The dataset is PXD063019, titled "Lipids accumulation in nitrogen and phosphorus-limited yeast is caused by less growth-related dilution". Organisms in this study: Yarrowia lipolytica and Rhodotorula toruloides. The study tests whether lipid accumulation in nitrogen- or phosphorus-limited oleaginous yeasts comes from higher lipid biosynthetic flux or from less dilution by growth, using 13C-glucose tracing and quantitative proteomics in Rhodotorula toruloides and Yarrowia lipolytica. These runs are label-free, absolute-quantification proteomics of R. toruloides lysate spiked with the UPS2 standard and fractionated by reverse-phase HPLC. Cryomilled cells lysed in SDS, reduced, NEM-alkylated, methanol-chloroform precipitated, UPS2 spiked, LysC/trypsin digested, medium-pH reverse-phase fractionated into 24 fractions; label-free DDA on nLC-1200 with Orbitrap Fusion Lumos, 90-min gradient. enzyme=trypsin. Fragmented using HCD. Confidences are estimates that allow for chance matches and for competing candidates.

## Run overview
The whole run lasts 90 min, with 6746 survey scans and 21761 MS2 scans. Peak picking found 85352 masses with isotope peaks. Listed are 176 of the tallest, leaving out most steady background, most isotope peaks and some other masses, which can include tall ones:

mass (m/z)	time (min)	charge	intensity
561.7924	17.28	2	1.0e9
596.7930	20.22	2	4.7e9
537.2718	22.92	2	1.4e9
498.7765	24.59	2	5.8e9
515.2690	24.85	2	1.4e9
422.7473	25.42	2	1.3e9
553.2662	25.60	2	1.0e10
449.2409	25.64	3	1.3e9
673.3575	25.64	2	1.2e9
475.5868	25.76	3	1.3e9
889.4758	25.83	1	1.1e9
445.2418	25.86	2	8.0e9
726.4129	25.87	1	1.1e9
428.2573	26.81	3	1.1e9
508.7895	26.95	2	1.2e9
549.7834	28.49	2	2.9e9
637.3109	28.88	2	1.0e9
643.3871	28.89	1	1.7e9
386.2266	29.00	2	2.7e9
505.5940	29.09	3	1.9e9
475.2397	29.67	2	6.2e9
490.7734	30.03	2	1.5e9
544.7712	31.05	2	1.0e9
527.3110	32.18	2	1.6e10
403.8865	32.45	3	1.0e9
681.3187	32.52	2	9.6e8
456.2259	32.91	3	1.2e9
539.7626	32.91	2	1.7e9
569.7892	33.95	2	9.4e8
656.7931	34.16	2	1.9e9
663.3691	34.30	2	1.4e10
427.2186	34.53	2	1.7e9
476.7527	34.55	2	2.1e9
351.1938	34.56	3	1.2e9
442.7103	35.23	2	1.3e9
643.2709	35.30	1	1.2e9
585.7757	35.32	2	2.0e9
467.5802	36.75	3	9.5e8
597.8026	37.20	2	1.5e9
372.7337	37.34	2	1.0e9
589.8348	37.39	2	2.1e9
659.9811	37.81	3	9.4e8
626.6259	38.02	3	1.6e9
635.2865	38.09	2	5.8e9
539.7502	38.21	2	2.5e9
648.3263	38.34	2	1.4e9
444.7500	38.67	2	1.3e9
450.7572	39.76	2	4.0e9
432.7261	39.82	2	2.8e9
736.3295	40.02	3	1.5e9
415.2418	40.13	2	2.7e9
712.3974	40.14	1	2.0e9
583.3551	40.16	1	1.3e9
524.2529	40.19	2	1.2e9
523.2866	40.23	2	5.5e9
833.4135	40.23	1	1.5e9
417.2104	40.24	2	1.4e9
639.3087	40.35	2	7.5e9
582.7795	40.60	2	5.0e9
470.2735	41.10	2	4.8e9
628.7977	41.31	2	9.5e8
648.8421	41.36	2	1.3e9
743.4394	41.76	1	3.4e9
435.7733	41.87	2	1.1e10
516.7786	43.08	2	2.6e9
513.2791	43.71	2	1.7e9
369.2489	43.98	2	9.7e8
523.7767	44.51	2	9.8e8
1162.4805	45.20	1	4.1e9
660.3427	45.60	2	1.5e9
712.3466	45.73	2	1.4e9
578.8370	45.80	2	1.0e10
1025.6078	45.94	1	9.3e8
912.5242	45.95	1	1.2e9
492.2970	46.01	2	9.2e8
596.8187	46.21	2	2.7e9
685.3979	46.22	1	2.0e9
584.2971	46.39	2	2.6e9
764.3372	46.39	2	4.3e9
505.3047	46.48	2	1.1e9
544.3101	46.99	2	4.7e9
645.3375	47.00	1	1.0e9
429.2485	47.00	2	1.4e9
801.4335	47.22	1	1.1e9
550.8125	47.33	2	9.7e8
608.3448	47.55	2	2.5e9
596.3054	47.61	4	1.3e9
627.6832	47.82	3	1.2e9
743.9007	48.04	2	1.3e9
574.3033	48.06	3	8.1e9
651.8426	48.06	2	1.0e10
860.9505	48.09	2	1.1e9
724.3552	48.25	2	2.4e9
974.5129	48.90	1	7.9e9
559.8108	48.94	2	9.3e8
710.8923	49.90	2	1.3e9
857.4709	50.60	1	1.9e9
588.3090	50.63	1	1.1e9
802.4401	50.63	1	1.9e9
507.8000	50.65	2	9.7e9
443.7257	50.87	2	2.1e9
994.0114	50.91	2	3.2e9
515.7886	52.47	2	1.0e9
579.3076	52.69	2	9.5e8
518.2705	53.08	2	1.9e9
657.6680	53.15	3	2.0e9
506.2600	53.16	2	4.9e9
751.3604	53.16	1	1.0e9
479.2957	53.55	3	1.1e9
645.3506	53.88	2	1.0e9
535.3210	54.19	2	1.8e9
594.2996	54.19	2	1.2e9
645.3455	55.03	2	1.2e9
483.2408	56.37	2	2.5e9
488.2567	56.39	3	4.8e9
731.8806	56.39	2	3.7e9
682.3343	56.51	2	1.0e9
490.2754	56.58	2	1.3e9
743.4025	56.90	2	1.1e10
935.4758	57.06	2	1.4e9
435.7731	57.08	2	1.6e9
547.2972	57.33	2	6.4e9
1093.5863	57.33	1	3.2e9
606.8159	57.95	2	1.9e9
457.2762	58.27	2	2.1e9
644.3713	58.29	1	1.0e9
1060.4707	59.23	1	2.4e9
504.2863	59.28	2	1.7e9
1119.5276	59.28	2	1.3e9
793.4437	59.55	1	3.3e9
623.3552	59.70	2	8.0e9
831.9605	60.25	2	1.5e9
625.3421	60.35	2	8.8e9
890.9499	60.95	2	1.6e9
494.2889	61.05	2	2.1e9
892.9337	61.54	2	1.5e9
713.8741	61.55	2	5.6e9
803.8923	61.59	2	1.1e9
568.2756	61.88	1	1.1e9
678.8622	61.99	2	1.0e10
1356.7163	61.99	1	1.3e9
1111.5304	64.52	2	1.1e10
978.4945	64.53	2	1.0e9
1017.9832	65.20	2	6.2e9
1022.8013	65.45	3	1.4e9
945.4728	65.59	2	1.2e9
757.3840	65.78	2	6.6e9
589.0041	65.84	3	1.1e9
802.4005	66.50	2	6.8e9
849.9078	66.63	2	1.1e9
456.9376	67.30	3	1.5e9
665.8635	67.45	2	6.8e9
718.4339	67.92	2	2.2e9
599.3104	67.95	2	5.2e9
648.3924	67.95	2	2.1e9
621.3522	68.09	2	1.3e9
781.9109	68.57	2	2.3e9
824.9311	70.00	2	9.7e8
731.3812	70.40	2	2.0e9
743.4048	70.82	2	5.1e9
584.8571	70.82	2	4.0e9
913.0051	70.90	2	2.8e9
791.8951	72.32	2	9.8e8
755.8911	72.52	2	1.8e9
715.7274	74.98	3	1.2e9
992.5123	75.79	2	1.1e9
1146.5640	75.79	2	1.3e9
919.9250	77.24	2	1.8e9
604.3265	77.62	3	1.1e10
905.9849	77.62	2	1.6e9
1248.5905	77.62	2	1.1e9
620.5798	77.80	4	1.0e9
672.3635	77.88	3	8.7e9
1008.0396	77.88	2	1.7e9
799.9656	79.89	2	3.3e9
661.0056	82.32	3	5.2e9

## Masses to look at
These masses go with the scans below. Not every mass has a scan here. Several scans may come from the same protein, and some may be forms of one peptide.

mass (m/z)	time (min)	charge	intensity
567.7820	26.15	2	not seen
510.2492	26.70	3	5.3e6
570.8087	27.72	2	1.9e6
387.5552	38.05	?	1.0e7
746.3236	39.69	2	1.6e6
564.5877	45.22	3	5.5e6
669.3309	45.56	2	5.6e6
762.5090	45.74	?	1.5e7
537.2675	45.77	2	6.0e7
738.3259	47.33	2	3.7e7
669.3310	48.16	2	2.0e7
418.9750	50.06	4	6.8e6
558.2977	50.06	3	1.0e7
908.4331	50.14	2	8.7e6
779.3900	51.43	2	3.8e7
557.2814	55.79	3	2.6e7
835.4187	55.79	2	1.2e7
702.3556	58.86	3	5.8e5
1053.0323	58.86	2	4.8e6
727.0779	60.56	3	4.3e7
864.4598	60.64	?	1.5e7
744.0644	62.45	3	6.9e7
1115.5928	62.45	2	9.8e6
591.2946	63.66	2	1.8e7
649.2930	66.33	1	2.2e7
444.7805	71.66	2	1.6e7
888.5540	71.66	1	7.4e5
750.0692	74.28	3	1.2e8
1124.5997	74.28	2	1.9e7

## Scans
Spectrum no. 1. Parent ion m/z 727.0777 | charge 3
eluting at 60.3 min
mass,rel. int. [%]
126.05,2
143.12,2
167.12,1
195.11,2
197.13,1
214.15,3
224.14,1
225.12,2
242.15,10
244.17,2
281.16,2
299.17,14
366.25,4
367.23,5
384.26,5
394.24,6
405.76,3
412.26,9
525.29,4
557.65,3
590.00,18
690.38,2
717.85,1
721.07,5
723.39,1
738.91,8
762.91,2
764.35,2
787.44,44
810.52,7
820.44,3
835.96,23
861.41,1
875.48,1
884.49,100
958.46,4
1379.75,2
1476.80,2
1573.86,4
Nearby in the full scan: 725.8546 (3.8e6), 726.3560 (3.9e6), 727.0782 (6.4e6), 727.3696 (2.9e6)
Peptide call: QLGIPPPPPSQAADVRPTLPK (good)
From: Histone deacetylase interacting domain-containing protein (AAT19DRAFT_15878, A0A2T0A540)
Ions assigned:
167.12  int(PP-CO)
195.11  int(PP)
214.15  a2
224.14  b2-H2O
225.12  b2-NH3
242.15  b2
244.17  y2
281.16  b3-H2O
299.17  b3
384.26  a4
394.24  b4-H2O
405.76  y7²⁺
412.26  b4
690.38  y13²⁺
721.07  p-H2O³⁺
738.91  y14²⁺
787.44  y15²⁺
810.52  y7
835.96  y16²⁺
875.48  y17-H2O²⁺
884.49  y17²⁺
1379.75  y13
1476.80  y14
1573.86  y15

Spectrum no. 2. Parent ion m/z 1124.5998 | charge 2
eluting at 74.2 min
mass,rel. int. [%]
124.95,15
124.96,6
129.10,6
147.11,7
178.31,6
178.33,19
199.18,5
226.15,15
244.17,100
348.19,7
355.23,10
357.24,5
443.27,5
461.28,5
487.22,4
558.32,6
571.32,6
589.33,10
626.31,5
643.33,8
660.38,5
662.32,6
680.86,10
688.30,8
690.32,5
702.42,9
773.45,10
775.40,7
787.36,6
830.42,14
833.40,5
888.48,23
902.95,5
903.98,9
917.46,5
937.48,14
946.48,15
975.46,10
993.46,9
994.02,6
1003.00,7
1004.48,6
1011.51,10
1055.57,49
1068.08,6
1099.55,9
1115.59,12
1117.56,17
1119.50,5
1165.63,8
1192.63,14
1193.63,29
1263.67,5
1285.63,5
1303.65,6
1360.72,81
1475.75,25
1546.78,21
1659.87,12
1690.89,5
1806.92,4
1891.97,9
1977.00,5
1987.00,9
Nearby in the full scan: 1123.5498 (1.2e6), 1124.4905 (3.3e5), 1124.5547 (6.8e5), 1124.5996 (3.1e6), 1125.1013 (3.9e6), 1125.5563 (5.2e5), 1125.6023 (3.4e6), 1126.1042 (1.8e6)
Peptide call: ILQSFLADPAHPESALNSIPK (firm)
From: Actin cortical patch component Lsb4 (Rt10032_c06g2599, A0A511KE42)
Ions assigned:
129.10  y1-H2O
147.11  y1
199.18  a2
226.15  y2-H2O
244.17  y2
348.19  int(SFL)
355.23  b3
357.24  y3
558.32  y5
571.32  b5-H2O
589.33  b5
680.86  y13²⁺
702.42  b6
773.45  b7
888.48  b8
903.98  y17²⁺
937.48  b18-H2O²⁺
946.48  b18²⁺
994.02  b19-H2O²⁺
1003.00  y19-NH3²⁺
1011.51  y19²⁺
1055.57  y10
1115.59  p-H2O²⁺
1165.63  a11
1192.63  y11
1193.63  b11
1263.67  y12
1360.72  y13
1475.75  y14
1546.78  y15
1659.87  y16
1690.89  b16
1806.92  y17
1891.97  b18
1987.00  b19-H2O

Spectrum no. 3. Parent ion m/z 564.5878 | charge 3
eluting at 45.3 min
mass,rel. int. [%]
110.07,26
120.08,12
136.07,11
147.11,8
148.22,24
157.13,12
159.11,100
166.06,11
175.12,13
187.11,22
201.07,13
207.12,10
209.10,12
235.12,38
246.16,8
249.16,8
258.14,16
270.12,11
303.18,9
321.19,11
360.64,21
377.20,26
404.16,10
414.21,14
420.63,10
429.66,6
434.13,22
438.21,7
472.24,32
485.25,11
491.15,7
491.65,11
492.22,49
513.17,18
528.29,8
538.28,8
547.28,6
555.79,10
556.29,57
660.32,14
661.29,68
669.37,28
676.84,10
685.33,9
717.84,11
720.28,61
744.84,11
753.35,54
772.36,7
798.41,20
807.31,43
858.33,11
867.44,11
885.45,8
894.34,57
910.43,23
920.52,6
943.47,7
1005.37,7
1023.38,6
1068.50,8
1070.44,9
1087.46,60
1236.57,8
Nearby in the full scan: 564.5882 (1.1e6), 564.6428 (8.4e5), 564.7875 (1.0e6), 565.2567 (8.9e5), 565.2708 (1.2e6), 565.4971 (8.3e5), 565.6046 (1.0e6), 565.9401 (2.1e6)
Peptide call: IYHAAIESSC[Nethylmaleimide]DMAR (firm)
From: Ribonucleoside-diphosphate reductase (AAT19DRAFT_11290, A0A2S9ZXT2)
Ions assigned:
110.07  imm H
136.07  imm Y
175.12  y1
246.16  y2
249.16  a2
360.64  y5²⁺
377.20  y3
404.16  y6²⁺
414.21  b3
485.25  b4
492.22  y4
528.29  a5
538.28  b5-H2O
556.29  b5
669.37  b6
720.28  y5
798.41  b7
807.31  y6
885.45  b8
894.34  y7
1005.37  y8-H2O
1023.38  y8

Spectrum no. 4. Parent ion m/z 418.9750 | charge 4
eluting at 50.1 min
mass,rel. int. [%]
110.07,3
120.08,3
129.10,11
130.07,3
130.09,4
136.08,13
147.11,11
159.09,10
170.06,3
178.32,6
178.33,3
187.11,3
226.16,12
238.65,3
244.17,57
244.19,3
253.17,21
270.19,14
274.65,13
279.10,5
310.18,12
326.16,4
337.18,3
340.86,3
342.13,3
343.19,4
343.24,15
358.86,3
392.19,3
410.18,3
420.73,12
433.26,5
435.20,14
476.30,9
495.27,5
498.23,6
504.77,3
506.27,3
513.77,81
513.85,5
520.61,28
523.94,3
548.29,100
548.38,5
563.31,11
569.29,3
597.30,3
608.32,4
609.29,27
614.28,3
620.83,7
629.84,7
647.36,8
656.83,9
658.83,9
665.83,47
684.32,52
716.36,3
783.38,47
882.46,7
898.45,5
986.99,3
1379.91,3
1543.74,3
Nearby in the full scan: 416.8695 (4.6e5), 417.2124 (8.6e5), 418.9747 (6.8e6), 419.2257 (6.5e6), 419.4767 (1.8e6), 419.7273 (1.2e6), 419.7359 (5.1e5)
Peptide call: IRYDVWRPEDVPK (firm)
From: BY PROTMAP: gi|342321265|gb|EGU13199.1| Proteophosphoglycan ppg4 [Rhodotorula glutinis ATCC 204091] (FGENESH: predicted gene_9.430, A0A0K3CJV9)
Ions assigned:
129.10  y1-H2O
130.09  y1-NH3
136.08  imm Y
147.11  y1
159.09  imm W
226.16  y2-H2O
244.17  y2
253.17  b2-NH3
270.19  b2
274.65  b4²⁺
279.10  int(YD)
342.13  int(PED)
343.19  int(WR)
343.24  y3
420.73  y7²⁺
433.26  b3
435.20  int(RYD)
495.27  b7²⁺
498.23  int(RPED)
504.77  y8-H2O²⁺
513.77  y8²⁺
520.61  y12³⁺
548.29  b4
563.31  y9²⁺
569.29  y5-H2O
608.32  b9²⁺
620.83  y10²⁺
647.36  b5
656.83  b10-H2O²⁺
665.83  b10²⁺

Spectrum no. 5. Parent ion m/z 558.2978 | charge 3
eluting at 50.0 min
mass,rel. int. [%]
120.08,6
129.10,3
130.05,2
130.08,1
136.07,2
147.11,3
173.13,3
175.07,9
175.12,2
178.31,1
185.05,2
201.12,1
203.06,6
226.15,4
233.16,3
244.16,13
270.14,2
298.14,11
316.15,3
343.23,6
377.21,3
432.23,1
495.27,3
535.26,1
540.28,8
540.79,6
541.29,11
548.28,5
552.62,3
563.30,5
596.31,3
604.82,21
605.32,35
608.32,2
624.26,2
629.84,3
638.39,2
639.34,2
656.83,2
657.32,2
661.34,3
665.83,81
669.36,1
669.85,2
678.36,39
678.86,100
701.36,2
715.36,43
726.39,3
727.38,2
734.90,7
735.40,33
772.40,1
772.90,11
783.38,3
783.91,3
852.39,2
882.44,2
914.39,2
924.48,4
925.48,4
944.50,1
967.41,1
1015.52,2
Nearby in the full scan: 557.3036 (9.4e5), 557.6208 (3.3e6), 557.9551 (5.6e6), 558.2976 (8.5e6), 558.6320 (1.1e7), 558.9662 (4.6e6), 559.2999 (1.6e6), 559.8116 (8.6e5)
Same neutral mass as scan 4, in a different charge state and at about the same time. The peaks in common include scan 4's b4, b7²⁺, b9²⁺, b10²⁺, y1, y2, y3 and y9²⁺.
Peptide call: IRYDVWRPEDVPK (firm)
From: BY PROTMAP: gi|342321265|gb|EGU13199.1| Proteophosphoglycan ppg4 [Rhodotorula glutinis ATCC 204091] (FGENESH: predicted gene_9.430, A0A0K3CJV9)
Ions assigned:
129.10  y1-H2O
130.08  y1-NH3
136.07  imm Y
147.11  y1
226.15  y2-H2O
244.16  y2
343.23  y3
495.27  b7²⁺
548.28  b4
552.62  p-NH3³⁺
563.30  y9²⁺
608.32  b9²⁺
657.32  b10-NH3²⁺
665.83  b10²⁺
715.36  b11²⁺

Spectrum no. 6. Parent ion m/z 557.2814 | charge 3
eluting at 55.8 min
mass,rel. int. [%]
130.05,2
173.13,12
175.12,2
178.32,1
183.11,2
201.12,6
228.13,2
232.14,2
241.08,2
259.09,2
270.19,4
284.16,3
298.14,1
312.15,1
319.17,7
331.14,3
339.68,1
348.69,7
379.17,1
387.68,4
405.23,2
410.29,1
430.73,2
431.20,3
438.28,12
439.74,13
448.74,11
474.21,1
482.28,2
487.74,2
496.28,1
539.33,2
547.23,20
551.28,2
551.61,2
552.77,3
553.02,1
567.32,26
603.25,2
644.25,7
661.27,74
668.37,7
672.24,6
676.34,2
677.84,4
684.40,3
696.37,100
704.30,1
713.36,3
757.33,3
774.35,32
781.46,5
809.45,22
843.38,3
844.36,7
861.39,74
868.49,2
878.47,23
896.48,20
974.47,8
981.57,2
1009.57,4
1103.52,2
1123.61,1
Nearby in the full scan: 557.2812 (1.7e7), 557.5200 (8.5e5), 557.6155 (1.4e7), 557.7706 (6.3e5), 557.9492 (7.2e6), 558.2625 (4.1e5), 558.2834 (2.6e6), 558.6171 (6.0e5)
Peptide call: RLPAEEISLNC[Nethylmaleimide]SGR (firm)
From: Histone deacetylase interacting domain-containing protein (AAT19DRAFT_15878, A0A2T0A540)
Ions assigned:
173.13  int(IS-CO)
175.12  y1
183.11  int(IS-H2O)
201.12  int(IS)
228.13  int(LN)
232.14  y2
241.08  int(EE-H2O)
259.09  int(EE)
270.19  b2
284.16  b5²⁺
298.14  int(PAE)
319.17  y3
331.14  y5²⁺
339.68  b6-H2O²⁺
348.69  b6²⁺
379.17  y6-NH3²⁺
387.68  y6²⁺
405.23  b7²⁺
410.29  a4
431.20  y7²⁺
438.28  b4
439.74  b8-H2O²⁺
448.74  b8²⁺
487.74  y8²⁺
496.28  b9-H2O²⁺
539.33  a5
547.23  y4
551.28  p-H2O³⁺
551.61  p-NH3³⁺
567.32  b5
644.25  y5-NH3
661.27  y5
668.37  a6
676.34  b11²⁺
696.37  b6
757.33  y6-NH3
774.35  y6
781.46  a7
809.45  b7
843.38  y7-H2O
844.36  y7-NH3
861.39  y7
868.49  a8
878.47  b8-H2O
896.48  b8
974.47  y8
981.57  a9
1009.57  b9
1103.52  y9
1123.61  b10

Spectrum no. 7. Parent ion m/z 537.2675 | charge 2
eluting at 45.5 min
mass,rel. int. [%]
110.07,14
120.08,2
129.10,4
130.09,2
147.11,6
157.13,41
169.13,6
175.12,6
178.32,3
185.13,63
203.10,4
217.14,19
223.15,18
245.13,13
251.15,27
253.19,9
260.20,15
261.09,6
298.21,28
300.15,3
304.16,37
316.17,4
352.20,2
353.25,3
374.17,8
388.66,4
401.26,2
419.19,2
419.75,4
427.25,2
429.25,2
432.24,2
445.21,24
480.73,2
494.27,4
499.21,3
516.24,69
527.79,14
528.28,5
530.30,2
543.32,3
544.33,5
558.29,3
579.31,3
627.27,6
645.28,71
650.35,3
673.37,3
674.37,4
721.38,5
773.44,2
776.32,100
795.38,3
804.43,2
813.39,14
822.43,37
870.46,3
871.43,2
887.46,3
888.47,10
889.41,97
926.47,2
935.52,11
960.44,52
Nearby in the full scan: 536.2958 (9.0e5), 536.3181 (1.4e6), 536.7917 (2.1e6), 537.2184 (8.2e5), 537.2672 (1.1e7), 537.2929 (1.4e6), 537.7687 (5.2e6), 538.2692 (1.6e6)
Peptide call: IALMEPDER (firm)
From: Histone deacetylase interacting domain-containing protein (AAT19DRAFT_15878, A0A2T0A540)
Ions assigned:
157.13  a2
175.12  y1
185.13  b2
217.14  int(LM-CO)
245.13  int(LM)
261.09  int(ME)
298.21  b3
304.16  y2
316.17  int(ALM)
374.17  int(LME)
388.66  y6²⁺
401.26  a4
419.19  y3
429.25  b4
445.21  y7²⁺
480.73  y8²⁺
499.21  y4-NH3
516.24  y4
530.30  a5
558.29  b5
627.27  y5-H2O
645.28  y5
776.32  y6
889.41  y7
960.44  y8
Probable second peptide in the scan: HLTAAFGDLK, 2+, precursor 536.79. Ions: y1 147.11, b2 251.15, y2 260.20, b3 352.20, y4 432.24, b5 494.27, y5 579.31, y6 650.35, y7 721.38, b8 813.39, y8 822.43, b9 926.47, y9 935.52

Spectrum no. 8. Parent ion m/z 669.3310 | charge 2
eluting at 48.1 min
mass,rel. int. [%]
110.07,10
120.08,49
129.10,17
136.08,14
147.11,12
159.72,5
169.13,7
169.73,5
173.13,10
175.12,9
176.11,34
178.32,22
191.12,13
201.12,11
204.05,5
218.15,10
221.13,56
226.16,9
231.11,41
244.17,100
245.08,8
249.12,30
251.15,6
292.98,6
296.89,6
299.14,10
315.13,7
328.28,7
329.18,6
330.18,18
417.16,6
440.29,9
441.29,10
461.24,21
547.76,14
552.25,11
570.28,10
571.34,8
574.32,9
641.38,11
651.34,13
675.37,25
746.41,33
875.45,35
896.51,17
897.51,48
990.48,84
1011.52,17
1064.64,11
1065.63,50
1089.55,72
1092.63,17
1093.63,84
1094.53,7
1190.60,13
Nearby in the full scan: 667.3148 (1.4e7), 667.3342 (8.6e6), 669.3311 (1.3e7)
Peptide call: FTVDQ[Deamidated]ATLNEAK (firm)
From: Ribonucleoside-diphosphate reductase (AAT19DRAFT_11290, A0A2S9ZXT2)
Ions assigned:
120.08  imm F
129.10  y1-H2O
147.11  y1
201.12  y2-NH3
218.15  y2
221.13  a2
231.11  b2-H2O
245.08  int(DQ[Deamidated])
249.12  b2
315.13  int(NEA)
329.18  y3-H2O
330.18  b3-H2O
461.24  y4
574.32  y5
675.37  y6
746.41  y7
875.45  y8
990.48  y9
1089.55  y10
1190.60  y11

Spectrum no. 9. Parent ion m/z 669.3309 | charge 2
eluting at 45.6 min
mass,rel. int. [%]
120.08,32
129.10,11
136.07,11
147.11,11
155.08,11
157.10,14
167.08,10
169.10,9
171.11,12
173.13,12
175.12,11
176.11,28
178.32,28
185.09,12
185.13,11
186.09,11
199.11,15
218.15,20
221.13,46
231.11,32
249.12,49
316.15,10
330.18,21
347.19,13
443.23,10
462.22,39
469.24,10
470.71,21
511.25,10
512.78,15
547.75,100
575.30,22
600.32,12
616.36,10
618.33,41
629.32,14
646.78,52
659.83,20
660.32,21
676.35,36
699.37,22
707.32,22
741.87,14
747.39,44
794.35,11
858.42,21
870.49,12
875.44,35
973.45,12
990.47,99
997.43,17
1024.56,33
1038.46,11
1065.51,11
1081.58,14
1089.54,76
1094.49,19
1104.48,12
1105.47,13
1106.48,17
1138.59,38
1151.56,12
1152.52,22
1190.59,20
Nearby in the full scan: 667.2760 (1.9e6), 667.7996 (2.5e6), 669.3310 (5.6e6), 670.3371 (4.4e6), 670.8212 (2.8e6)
The same precursor as scan 8, but 3 min earlier. A modification may sit on another residue here, which would move the fragments between the two sites. Recurring here: scan 8's b2, y1, y2, y8, y9, y10 and y11.
Peptide call: FTVDQATLN[Deamidated]EAK (firm)
From: Ribonucleoside-diphosphate reductase (AAT19DRAFT_11290, A0A2S9ZXT2)
Ions assigned:
120.08  imm F
129.10  y1-H2O
147.11  y1
218.15  y2
221.13  a2
231.11  b2-H2O
249.12  b2
316.15  int(TVD)
330.18  b3-H2O
347.19  y3
462.22  y4
575.30  y5
660.32  p-H2O²⁺
676.35  y6
747.39  y7
858.42  y8-NH3
875.44  y8
973.45  b9-H2O
990.47  y9
1089.54  y10
1190.59  y11

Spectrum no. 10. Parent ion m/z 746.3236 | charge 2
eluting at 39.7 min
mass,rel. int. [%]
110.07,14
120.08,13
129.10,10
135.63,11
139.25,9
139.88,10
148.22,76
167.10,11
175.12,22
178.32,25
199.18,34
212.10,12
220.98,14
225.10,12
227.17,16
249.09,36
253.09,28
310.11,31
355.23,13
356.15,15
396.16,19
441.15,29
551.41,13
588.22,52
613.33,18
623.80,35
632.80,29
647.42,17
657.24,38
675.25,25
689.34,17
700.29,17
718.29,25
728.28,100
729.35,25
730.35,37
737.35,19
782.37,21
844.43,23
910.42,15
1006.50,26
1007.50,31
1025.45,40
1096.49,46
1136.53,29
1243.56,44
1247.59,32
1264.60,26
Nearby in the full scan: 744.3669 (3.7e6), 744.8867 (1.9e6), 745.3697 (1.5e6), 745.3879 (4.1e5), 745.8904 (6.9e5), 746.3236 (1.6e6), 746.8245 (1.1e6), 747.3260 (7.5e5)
Peptide call: M[Oxidation]TFADQTEVYDR (firm)
From: Histone deacetylase interacting domain-containing protein (AAT19DRAFT_15878, A0A2T0A540)
Ions assigned:
120.08  imm F
175.12  y1
249.09  b2
396.16  b3
782.37  y6
910.42  y7
1025.45  y8
1096.49  y9
1243.56  y10

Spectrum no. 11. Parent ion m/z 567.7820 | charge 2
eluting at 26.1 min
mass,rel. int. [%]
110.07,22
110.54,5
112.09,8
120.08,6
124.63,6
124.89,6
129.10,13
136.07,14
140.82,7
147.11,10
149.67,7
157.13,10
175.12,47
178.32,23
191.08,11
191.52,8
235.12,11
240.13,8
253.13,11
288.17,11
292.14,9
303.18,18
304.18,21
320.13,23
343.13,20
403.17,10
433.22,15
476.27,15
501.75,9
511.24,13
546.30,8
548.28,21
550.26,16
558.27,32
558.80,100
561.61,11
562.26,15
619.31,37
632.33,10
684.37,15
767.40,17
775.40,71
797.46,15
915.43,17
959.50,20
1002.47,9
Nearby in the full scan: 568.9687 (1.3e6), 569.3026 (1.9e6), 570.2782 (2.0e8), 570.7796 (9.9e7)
Peptide call: not identified

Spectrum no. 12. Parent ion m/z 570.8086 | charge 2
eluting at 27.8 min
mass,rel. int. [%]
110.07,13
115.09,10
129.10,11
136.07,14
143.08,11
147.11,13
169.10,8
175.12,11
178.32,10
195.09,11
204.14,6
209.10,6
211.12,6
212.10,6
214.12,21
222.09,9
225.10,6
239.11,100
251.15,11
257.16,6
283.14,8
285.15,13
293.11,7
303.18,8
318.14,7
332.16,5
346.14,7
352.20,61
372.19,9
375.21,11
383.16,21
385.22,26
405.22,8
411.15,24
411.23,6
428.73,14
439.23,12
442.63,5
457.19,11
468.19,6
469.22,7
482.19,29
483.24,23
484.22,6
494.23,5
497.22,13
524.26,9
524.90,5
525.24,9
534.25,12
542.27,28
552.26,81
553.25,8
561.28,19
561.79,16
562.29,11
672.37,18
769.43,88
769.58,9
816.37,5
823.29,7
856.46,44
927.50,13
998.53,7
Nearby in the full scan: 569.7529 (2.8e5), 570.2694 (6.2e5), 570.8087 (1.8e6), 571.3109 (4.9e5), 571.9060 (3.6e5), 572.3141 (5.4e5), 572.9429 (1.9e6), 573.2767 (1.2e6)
Peptide call: AAAASPAQGLAGR (firm)
From: Histone deacetylase interacting domain-containing protein (AAT19DRAFT_15878, A0A2T0A540)
Ions assigned:
115.09  a2
143.08  b2
175.12  y1
214.12  b3
257.16  a4
285.15  b4
303.18  y3
372.19  b5
385.22  y8²⁺
428.73  y9²⁺
562.29  p-NH3²⁺
672.37  y7
769.43  y8
856.46  y9
927.50  y10
998.53  y11

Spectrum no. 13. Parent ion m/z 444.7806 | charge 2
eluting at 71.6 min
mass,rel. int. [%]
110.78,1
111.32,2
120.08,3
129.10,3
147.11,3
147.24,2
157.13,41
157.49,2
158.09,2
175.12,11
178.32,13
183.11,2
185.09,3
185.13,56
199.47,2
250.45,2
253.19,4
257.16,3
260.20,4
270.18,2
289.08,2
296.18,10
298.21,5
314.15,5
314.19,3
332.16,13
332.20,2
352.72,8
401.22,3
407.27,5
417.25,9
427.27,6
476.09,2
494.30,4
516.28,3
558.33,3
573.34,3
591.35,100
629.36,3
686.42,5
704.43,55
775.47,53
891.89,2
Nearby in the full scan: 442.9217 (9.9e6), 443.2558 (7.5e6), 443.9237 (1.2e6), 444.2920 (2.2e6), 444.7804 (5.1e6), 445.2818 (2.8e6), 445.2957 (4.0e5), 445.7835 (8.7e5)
Peptide call: IALPSFIK (firm)
From: Ribonucleoside-diphosphate reductase (AAT19DRAFT_11290, A0A2S9ZXT2)
Ions assigned:
120.08  imm F
129.10  y1-H2O
147.11  y1
157.13  a2
185.09  int(PS)
185.13  b2
260.20  y2
296.18  y5²⁺
298.21  b3
314.15  int(PSF-H2O)
332.16  int(PSF)
352.72  y6²⁺
407.27  y3
494.30  y4
573.34  y5-H2O
591.35  y5
686.42  y6-H2O
704.43  y6
775.47  y7

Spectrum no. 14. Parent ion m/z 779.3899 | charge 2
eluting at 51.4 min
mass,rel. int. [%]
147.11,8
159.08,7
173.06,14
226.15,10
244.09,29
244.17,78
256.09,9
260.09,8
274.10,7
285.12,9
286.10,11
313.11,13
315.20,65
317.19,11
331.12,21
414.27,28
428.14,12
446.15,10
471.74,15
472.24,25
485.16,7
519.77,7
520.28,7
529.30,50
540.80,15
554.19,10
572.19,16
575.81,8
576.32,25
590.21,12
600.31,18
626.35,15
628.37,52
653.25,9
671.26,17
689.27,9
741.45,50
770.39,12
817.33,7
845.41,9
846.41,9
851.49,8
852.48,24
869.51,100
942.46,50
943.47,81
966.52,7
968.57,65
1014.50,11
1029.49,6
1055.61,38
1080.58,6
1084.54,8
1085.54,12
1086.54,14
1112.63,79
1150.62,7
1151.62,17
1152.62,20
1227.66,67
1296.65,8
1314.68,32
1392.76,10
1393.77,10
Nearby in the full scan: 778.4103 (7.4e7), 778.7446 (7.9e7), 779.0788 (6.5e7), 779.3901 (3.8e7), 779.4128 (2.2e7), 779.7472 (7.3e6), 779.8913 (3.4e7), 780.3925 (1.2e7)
Peptide call: GDASDGSVQIVDVAPK (firm)
From: BY PROTMAP: gi|342321265|gb|EGU13199.1| Proteophosphoglycan ppg4 [Rhodotorula glutinis ATCC 204091] (FGENESH: predicted gene_9.430, A0A0K3CJV9)
Ions assigned:
147.11  y1
159.08  int(AS)
173.06  b2
226.15  y2-H2O
244.09  b3
244.17  y2
256.09  int(DAS-H2O)
260.09  int(SDG)
274.10  int(DAS)
313.11  b4-H2O
315.20  y3
331.12  b4
414.27  y4
428.14  b5-H2O
446.15  b5
485.16  b6-H2O
529.30  y5
572.19  b7-H2O
590.21  b7
628.37  y6
671.26  b8-H2O
689.27  b8
741.45  y7
770.39  p-H2O²⁺
817.33  b9
852.48  y8-NH3
869.51  y8
968.57  y9
1029.49  b11
1055.61  y10
1112.63  y11
1227.66  y12
1314.68  y13
Probable second peptide in the scan: LAQTLHSTLNAVAAPGSTPADAAR, 3+, precursor 778.41. Ions: y3 317.19, y6 600.31, y9 845.41, y10 942.46, y12 1084.54, b11 1150.62

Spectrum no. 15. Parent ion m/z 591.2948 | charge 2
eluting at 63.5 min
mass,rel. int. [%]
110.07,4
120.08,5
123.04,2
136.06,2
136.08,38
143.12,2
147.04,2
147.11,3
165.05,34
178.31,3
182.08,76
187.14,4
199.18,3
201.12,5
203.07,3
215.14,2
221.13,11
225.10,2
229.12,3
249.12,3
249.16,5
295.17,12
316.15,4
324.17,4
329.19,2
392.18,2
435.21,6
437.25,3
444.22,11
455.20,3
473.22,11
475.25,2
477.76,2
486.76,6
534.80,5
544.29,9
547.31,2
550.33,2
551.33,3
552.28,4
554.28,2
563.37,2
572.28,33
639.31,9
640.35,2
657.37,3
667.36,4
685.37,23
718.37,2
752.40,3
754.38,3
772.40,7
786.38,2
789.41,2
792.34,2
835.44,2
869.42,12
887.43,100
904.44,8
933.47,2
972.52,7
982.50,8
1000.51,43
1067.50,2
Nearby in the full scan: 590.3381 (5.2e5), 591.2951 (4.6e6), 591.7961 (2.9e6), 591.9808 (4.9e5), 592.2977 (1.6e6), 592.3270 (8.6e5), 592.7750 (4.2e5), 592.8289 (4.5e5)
Peptide call: TFSHVISDLY (firm)
From: Ribonucleoside-diphosphate reductase (AAT19DRAFT_11290, A0A2S9ZXT2)
Ions assigned:
110.07  imm H
120.08  imm F
136.08  imm Y
182.08  y1
201.12  int(IS)
203.07  int(SD)
221.13  a2
225.10  int(SH)
229.12  int(DL)
249.12  b2
295.17  y2
316.15  int(ISD)
324.17  int(SHV)
392.18  y3-H2O
435.21  b8-H2O²⁺
437.25  int(SHVI)
444.22  b8²⁺
455.20  b4-H2O
473.22  b4
544.29  a5
554.28  b5-H2O
572.28  b5
657.37  a6
667.36  b6-H2O
685.37  b6
754.38  b7-H2O
772.40  b7
869.42  b8-H2O
887.43  b8
933.47  y8
972.52  a9
982.50  b9-H2O
1000.51  b9

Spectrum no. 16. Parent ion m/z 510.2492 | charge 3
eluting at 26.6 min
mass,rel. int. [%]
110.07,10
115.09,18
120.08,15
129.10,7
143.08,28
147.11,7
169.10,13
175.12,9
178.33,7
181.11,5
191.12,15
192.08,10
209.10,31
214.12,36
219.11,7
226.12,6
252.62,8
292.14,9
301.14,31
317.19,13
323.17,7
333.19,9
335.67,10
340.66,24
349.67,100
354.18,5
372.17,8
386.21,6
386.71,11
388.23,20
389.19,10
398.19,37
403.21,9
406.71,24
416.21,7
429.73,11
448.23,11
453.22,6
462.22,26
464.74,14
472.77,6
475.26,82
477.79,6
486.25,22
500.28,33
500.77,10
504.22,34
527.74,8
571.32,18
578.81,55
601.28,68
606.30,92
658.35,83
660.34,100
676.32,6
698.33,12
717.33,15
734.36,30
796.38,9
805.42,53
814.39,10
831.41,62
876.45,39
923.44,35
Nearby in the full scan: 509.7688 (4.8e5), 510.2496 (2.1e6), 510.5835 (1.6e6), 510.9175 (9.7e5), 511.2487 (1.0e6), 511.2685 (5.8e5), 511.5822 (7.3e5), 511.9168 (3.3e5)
Peptide call: TMRDPPPQMSAAAR (firm)
From: Proteophosphoglycan ppg4 (FGENESH: predicted gene_8.250, A0A0K3CFN4)
Ions assigned:
115.09  int(AA-CO)
143.08  int(AA)
175.12  y1
214.12  int(AAA)
226.12  int(PQ)
252.62  b4²⁺
292.14  b5-H2O²⁺
301.14  b5²⁺
317.19  y3
323.17  int(PPQ)
340.66  b6-H2O²⁺
349.67  b6²⁺
372.17  b3-NH3
388.23  y4
389.19  b3
398.19  b7²⁺
416.21  y8²⁺
453.22  b8-H2O²⁺
462.22  b8²⁺
464.74  y9²⁺
475.26  y5
504.22  b4
527.74  b9²⁺
601.28  b5
606.30  y6
698.33  b6
717.33  y7-NH3
734.36  y7
814.39  y8-NH3
831.41  y8
923.44  b8

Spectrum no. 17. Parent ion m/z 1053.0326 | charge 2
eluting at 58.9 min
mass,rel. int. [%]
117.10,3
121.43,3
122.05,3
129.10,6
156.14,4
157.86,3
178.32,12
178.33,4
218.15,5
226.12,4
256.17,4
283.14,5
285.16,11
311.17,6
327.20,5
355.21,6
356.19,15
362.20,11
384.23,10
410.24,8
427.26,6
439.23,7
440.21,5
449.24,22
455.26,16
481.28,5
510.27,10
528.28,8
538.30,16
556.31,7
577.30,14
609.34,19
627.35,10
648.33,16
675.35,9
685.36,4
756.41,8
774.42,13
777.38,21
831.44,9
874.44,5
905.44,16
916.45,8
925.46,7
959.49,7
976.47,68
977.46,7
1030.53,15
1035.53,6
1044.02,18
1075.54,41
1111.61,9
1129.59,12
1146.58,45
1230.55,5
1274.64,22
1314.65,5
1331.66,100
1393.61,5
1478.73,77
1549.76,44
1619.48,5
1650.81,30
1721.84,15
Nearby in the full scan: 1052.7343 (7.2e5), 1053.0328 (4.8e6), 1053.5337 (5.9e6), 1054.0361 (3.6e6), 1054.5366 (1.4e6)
Peptide call: VGVQATAFGQAVAQEAQSGSAK (firm)
From: Actin cortical patch component Lsb4 (Rt10032_c06g2599, A0A511KE42)
Ions assigned:
129.10  a2
218.15  y2
256.17  b3
285.16  int(GVQ)
356.19  int(GVQA)
362.20  y4
384.23  b4
449.24  y5
455.26  b5
538.30  b6-H2O
556.31  b6
577.30  y6
609.34  b7-H2O
627.35  b7
648.33  y7
756.41  b8-H2O
774.42  b8
777.38  y8
831.44  b9
905.44  y9
916.45  y19-H2O²⁺
925.46  y19²⁺
959.49  b10
976.47  y10
1030.53  b11
1044.02  p-H2O²⁺
1075.54  y11
1129.59  b12
1146.58  y12
1274.64  y13
1331.66  y14
1478.73  y15
1549.76  y16
1650.81  y17
1721.84  y18

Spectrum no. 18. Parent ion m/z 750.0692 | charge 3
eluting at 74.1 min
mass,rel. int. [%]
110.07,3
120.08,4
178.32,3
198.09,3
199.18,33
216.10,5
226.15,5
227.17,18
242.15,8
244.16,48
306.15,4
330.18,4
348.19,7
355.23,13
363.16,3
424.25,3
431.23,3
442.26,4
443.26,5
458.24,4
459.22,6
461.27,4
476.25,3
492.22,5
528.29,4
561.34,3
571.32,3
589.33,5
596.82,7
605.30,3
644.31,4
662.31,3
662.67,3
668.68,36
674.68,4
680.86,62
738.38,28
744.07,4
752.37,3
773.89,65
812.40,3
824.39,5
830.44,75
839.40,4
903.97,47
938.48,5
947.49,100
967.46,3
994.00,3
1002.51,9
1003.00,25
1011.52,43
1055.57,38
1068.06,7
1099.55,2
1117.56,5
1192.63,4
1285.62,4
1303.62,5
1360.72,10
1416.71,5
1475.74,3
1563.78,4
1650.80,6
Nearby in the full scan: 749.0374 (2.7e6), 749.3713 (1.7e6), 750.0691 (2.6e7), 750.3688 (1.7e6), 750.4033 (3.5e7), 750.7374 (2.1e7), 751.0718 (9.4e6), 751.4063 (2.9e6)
The same neutral mass as scan 2, in a different charge state and at about the same time. Recurring here: scan 2's y2, y10, y11, y13, y13²⁺, y14, y17²⁺ and y19²⁺.
Peptide call: ILQSFLADPAHPESALNSIPK (firm)
From: Actin cortical patch component Lsb4 (Rt10032_c06g2599, A0A511KE42)
Ions assigned:
110.07  imm H
120.08  imm F
198.09  int(QS-H2O)
199.18  a2
216.10  int(QS)
226.15  y2-H2O
227.17  b2
242.15  int(LQ)
244.16  y2
306.15  int(PAH)
330.18  int(SFL-H2O)
348.19  int(SFL)
355.23  b3
363.16  int(QSF)
424.25  b4-H2O
442.26  b4
476.25  int(LQSF)
528.29  y10²⁺
561.34  a5
571.32  b5-H2O
589.33  b5
596.82  y11²⁺
674.68  y19³⁺
680.86  y13²⁺
738.38  y14²⁺
744.07  p-H2O³⁺
773.89  y15²⁺
830.44  y16²⁺
903.97  y17²⁺
938.48  y18-H2O²⁺
947.49  y18²⁺
1002.51  y19-H2O²⁺
1003.00  y19-NH3²⁺
1011.52  y19²⁺
1055.57  y10
1068.06  y20²⁺
1192.63  y11
1360.72  y13
1475.74  y14

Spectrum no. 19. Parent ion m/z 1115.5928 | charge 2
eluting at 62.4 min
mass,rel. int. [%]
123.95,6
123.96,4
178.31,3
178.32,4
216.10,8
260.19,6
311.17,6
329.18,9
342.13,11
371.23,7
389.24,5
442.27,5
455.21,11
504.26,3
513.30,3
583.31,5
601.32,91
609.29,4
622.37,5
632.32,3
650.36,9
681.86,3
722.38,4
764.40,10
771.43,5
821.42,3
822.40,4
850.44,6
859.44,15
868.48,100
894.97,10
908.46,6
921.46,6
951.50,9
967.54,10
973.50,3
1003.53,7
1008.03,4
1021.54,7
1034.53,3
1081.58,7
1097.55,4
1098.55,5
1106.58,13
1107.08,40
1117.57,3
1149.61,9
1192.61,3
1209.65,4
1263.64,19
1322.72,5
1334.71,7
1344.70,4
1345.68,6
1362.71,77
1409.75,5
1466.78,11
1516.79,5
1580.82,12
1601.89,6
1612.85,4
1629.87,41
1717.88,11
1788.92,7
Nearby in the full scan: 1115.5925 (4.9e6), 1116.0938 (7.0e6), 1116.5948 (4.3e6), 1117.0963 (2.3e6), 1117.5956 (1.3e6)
Peptide call: NTIIAHNGSIQNVPGIPDELK (firm)
From: Ribonucleoside-diphosphate reductase (AAT19DRAFT_11290, A0A2S9ZXT2)
Ions assigned:
216.10  b2
260.19  y2
311.17  b3-H2O
329.18  b3
342.13  int(PDE)
371.23  y3-H2O
389.24  y3
442.27  b4
455.21  int(IPDE)
504.26  y4
513.30  b5
583.31  y5-H2O
601.32  y5
609.29  int(PGIPDE)
622.37  a6
632.32  b12²⁺
650.36  b6
681.86  b13²⁺
764.40  b7
771.43  y7
821.42  b8
850.44  y16-H2O²⁺
859.44  y16²⁺
868.48  y8
894.97  y17²⁺
908.46  b9
951.50  y18²⁺
967.54  y9
1003.53  b10-H2O
1008.03  y19²⁺
1021.54  b10
1081.58  y10
1106.58  p-H2O²⁺
1107.08  p-NH3²⁺
1149.61  b11
1192.61  y11-NH3
1209.65  y11
1263.64  b12
1322.72  y12
1334.71  a13
1344.70  b13-H2O
1345.68  b13-NH3
1362.71  b13
1409.75  y13
1466.78  y14
1516.79  b15
1580.82  y15
1612.85  b16-NH3
1629.87  b16
1717.88  y16
1788.92  y17

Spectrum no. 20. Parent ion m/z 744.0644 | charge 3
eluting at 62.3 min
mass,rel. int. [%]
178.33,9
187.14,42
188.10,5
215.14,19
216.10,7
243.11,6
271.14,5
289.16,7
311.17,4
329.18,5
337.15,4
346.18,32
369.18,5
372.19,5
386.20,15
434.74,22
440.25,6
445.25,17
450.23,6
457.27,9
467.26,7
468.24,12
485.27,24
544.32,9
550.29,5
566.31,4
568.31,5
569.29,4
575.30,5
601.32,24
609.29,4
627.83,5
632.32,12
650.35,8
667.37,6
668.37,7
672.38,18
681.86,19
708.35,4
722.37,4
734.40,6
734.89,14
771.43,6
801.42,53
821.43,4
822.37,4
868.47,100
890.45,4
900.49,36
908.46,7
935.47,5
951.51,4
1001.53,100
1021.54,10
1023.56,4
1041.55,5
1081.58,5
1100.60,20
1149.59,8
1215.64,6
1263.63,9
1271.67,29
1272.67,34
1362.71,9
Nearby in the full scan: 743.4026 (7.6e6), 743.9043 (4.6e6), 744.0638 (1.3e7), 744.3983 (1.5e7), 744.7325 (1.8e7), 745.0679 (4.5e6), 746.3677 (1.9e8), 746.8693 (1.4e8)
Same neutral mass as scan 19, at another charge and at about the same time. The peaks in common include that scan's b12²⁺, b13, b13²⁺, y5, y7, y8, y10 and y18²⁺.
Peptide call: NTIIAHNGSIQNVPGIPDELK (firm)
From: Ribonucleoside-diphosphate reductase (AAT19DRAFT_11290, A0A2S9ZXT2)
Ions assigned:
188.10  a2
216.10  b2
311.17  b3-H2O
329.18  b3
372.19  int(NGSI)
434.74  y8²⁺
575.30  b11²⁺
601.32  y5
609.29  int(PGIPDE)
632.32  b12²⁺
681.86  b13²⁺
771.43  y7
821.43  b8
868.47  y8
890.45  b9-H2O
908.46  b9
951.51  y18²⁺
1021.54  b10
1081.58  y10
1149.59  b11
1263.63  b12
1362.71  b13
Probable second peptide in the scan: TLGNVTVEQVVGGGR, 2+, precursor 743.40. Ions: b2 215.14, y3 289.16, y4 346.18, b4 386.20, y5 445.25, b5 485.27, y6 544.32, y7 672.38, y8 801.42, y9 900.49, y10 1001.53, b10 1041.55, y11 1100.60, y13 1271.67

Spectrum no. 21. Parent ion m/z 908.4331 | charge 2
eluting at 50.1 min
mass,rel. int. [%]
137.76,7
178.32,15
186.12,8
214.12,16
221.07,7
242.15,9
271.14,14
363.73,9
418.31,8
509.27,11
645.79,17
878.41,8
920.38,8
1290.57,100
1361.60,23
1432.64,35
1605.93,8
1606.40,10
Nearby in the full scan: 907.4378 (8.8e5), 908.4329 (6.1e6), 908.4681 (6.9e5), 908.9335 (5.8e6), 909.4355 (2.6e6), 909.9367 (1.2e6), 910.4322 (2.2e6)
Peptide call: NVGIAAPGEEGGEFGAGAGR (good)
From: BHLH domain-containing protein (FGENESH: predicted gene_11.48, A0A0K3CR60)
Ions assigned:
186.12  a2
214.12  b2
242.15  int(GIA)
271.14  b3
509.27  b6-NH3
645.79  y14²⁺
878.41  y10
1290.57  y14
1361.60  y15
1432.64  y16

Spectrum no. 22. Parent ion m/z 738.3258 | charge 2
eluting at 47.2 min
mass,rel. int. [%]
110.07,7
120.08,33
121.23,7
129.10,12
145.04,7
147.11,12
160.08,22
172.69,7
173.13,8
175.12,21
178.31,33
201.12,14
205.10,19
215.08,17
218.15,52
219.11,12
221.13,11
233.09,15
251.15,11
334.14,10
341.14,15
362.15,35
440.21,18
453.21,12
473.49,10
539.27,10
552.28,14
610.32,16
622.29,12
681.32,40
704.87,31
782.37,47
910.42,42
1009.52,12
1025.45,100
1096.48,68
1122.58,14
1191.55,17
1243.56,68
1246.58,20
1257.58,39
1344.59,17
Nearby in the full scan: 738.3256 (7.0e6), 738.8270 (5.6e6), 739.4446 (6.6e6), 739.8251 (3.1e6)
Relative to scan 10, this peptide measures about 16.00 Da lighter. Shared peaks include scan 10's y1, y6, y7, y8, y9 and y10. Moved by the same mass: scan 10's b2 to 233.09.
Peptide call: MTFADQTEVYDR (firm)
From: Histone deacetylase interacting domain-containing protein (AAT19DRAFT_15878, A0A2T0A540)
Ions assigned:
120.08  imm F
175.12  y1
205.10  a2
215.08  b2-H2O
219.11  int(FA)
233.09  b2
334.14  int(FAD)
362.15  b3-H2O
453.21  y3
552.28  y4
622.29  y10²⁺
681.32  y5
782.37  y6
910.42  y7
1025.45  y8
1096.48  y9
1243.56  y10

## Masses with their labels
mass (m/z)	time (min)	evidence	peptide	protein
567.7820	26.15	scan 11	no label	-
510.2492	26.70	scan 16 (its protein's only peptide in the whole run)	TMRDPPPQMSAAAR	Proteophosphoglycan ppg4 (A0A0K3CFN4) (rests on one peptide)
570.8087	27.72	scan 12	AAAASPAQGLAGR	Histone deacetylase interacting domain-containing protein (A0A2T0A540)
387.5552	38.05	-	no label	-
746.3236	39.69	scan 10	M[Oxidation]TFADQTEVYDR	Histone deacetylase interacting domain-containing protein (A0A2T0A540)
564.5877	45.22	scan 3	IYHAAIESSC[Nethylmaleimide]DMAR	Ribonucleoside-diphosphate reductase (A0A2S9ZXT2)
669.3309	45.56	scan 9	FTVDQATLN[Deamidated]EAK	Ribonucleoside-diphosphate reductase (A0A2S9ZXT2)
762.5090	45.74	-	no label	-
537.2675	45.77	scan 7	IALMEPDER	Histone deacetylase interacting domain-containing protein (A0A2T0A540)
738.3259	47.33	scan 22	MTFADQTEVYDR	Histone deacetylase interacting domain-containing protein (A0A2T0A540)
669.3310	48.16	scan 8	FTVDQ[Deamidated]ATLNEAK	Ribonucleoside-diphosphate reductase (A0A2S9ZXT2)
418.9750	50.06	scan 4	IRYDVWRPEDVPK	BY PROTMAP: gi|342321265|gb|EGU13199.1| Proteophosphoglycan ppg4 [Rhodotorula glutinis ATCC 204091] (A0A0K3CJV9)
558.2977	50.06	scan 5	IRYDVWRPEDVPK	BY PROTMAP: gi|342321265|gb|EGU13199.1| Proteophosphoglycan ppg4 [Rhodotorula glutinis ATCC 204091] (A0A0K3CJV9)
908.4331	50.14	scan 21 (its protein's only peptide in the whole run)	NVGIAAPGEEGGEFGAGAGR	BHLH domain-containing protein (A0A0K3CR60) (rests on one peptide)
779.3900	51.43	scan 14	GDASDGSVQIVDVAPK	BY PROTMAP: gi|342321265|gb|EGU13199.1| Proteophosphoglycan ppg4 [Rhodotorula glutinis ATCC 204091] (A0A0K3CJV9)
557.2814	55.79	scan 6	RLPAEEISLNC[Nethylmaleimide]SGR	Histone deacetylase interacting domain-containing protein (A0A2T0A540)
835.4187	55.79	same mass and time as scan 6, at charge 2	RLPAEEISLNC[Nethylmaleimide]SGR	Histone deacetylase interacting domain-containing protein (A0A2T0A540)
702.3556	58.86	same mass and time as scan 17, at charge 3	VGVQATAFGQAVAQEAQSGSAK	Actin cortical patch component Lsb4 (A0A511KE42)
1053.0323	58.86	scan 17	VGVQATAFGQAVAQEAQSGSAK	Actin cortical patch component Lsb4 (A0A511KE42)
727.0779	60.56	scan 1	QLGIPPPPPSQAADVRPTLPK	Histone deacetylase interacting domain-containing protein (A0A2T0A540)
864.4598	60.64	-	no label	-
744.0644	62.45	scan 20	NTIIAHNGSIQNVPGIPDELK	Ribonucleoside-diphosphate reductase (A0A2S9ZXT2)
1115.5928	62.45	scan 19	NTIIAHNGSIQNVPGIPDELK	Ribonucleoside-diphosphate reductase (A0A2S9ZXT2)
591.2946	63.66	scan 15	TFSHVISDLY	Ribonucleoside-diphosphate reductase (A0A2S9ZXT2)
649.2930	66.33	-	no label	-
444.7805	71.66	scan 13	IALPSFIK	Ribonucleoside-diphosphate reductase (A0A2S9ZXT2)
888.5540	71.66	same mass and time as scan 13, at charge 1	IALPSFIK	Ribonucleoside-diphosphate reductase (A0A2S9ZXT2)
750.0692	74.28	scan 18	ILQSFLADPAHPESALNSIPK	Actin cortical patch component Lsb4 (A0A511KE42)
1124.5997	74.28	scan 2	ILQSFLADPAHPESALNSIPK	Actin cortical patch component Lsb4 (A0A511KE42)

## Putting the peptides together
- Scans 1, 6, 7, 10, 12 and 22: 5 peptides of Histone deacetylase interacting domain-containing protein (AAT19DRAFT_15878, A0A2T0A540). These scans cover residues 25-36, 318-330, 612-625, 692-700 and 1326-1346 of its 1481 residues.
- Scans 2, 17 and 18: 2 peptides of Actin cortical patch component Lsb4 (Rt10032_c06g2599, A0A511KE42). These scans cover residues 14-35 and 52-72 of its 298 residues.
- Scans 3, 8, 9, 13, 15, 19 and 20: 5 peptides of Ribonucleoside-diphosphate reductase (AAT19DRAFT_11290, A0A2S9ZXT2). These scans cover residues 94-103, 450-457, 535-548, 668-688 and 761-772 of its 932 residues.
- Scans 4, 5 and 14: 2 peptides of BY PROTMAP: gi|342321265|gb|EGU13199.1| Proteophosphoglycan ppg4 [Rhodotorula glutinis ATCC 204091] (FGENESH: predicted gene_9.430, A0A0K3CJV9). These scans cover residues 943-958 and 1562-1574 of its 1806 residues.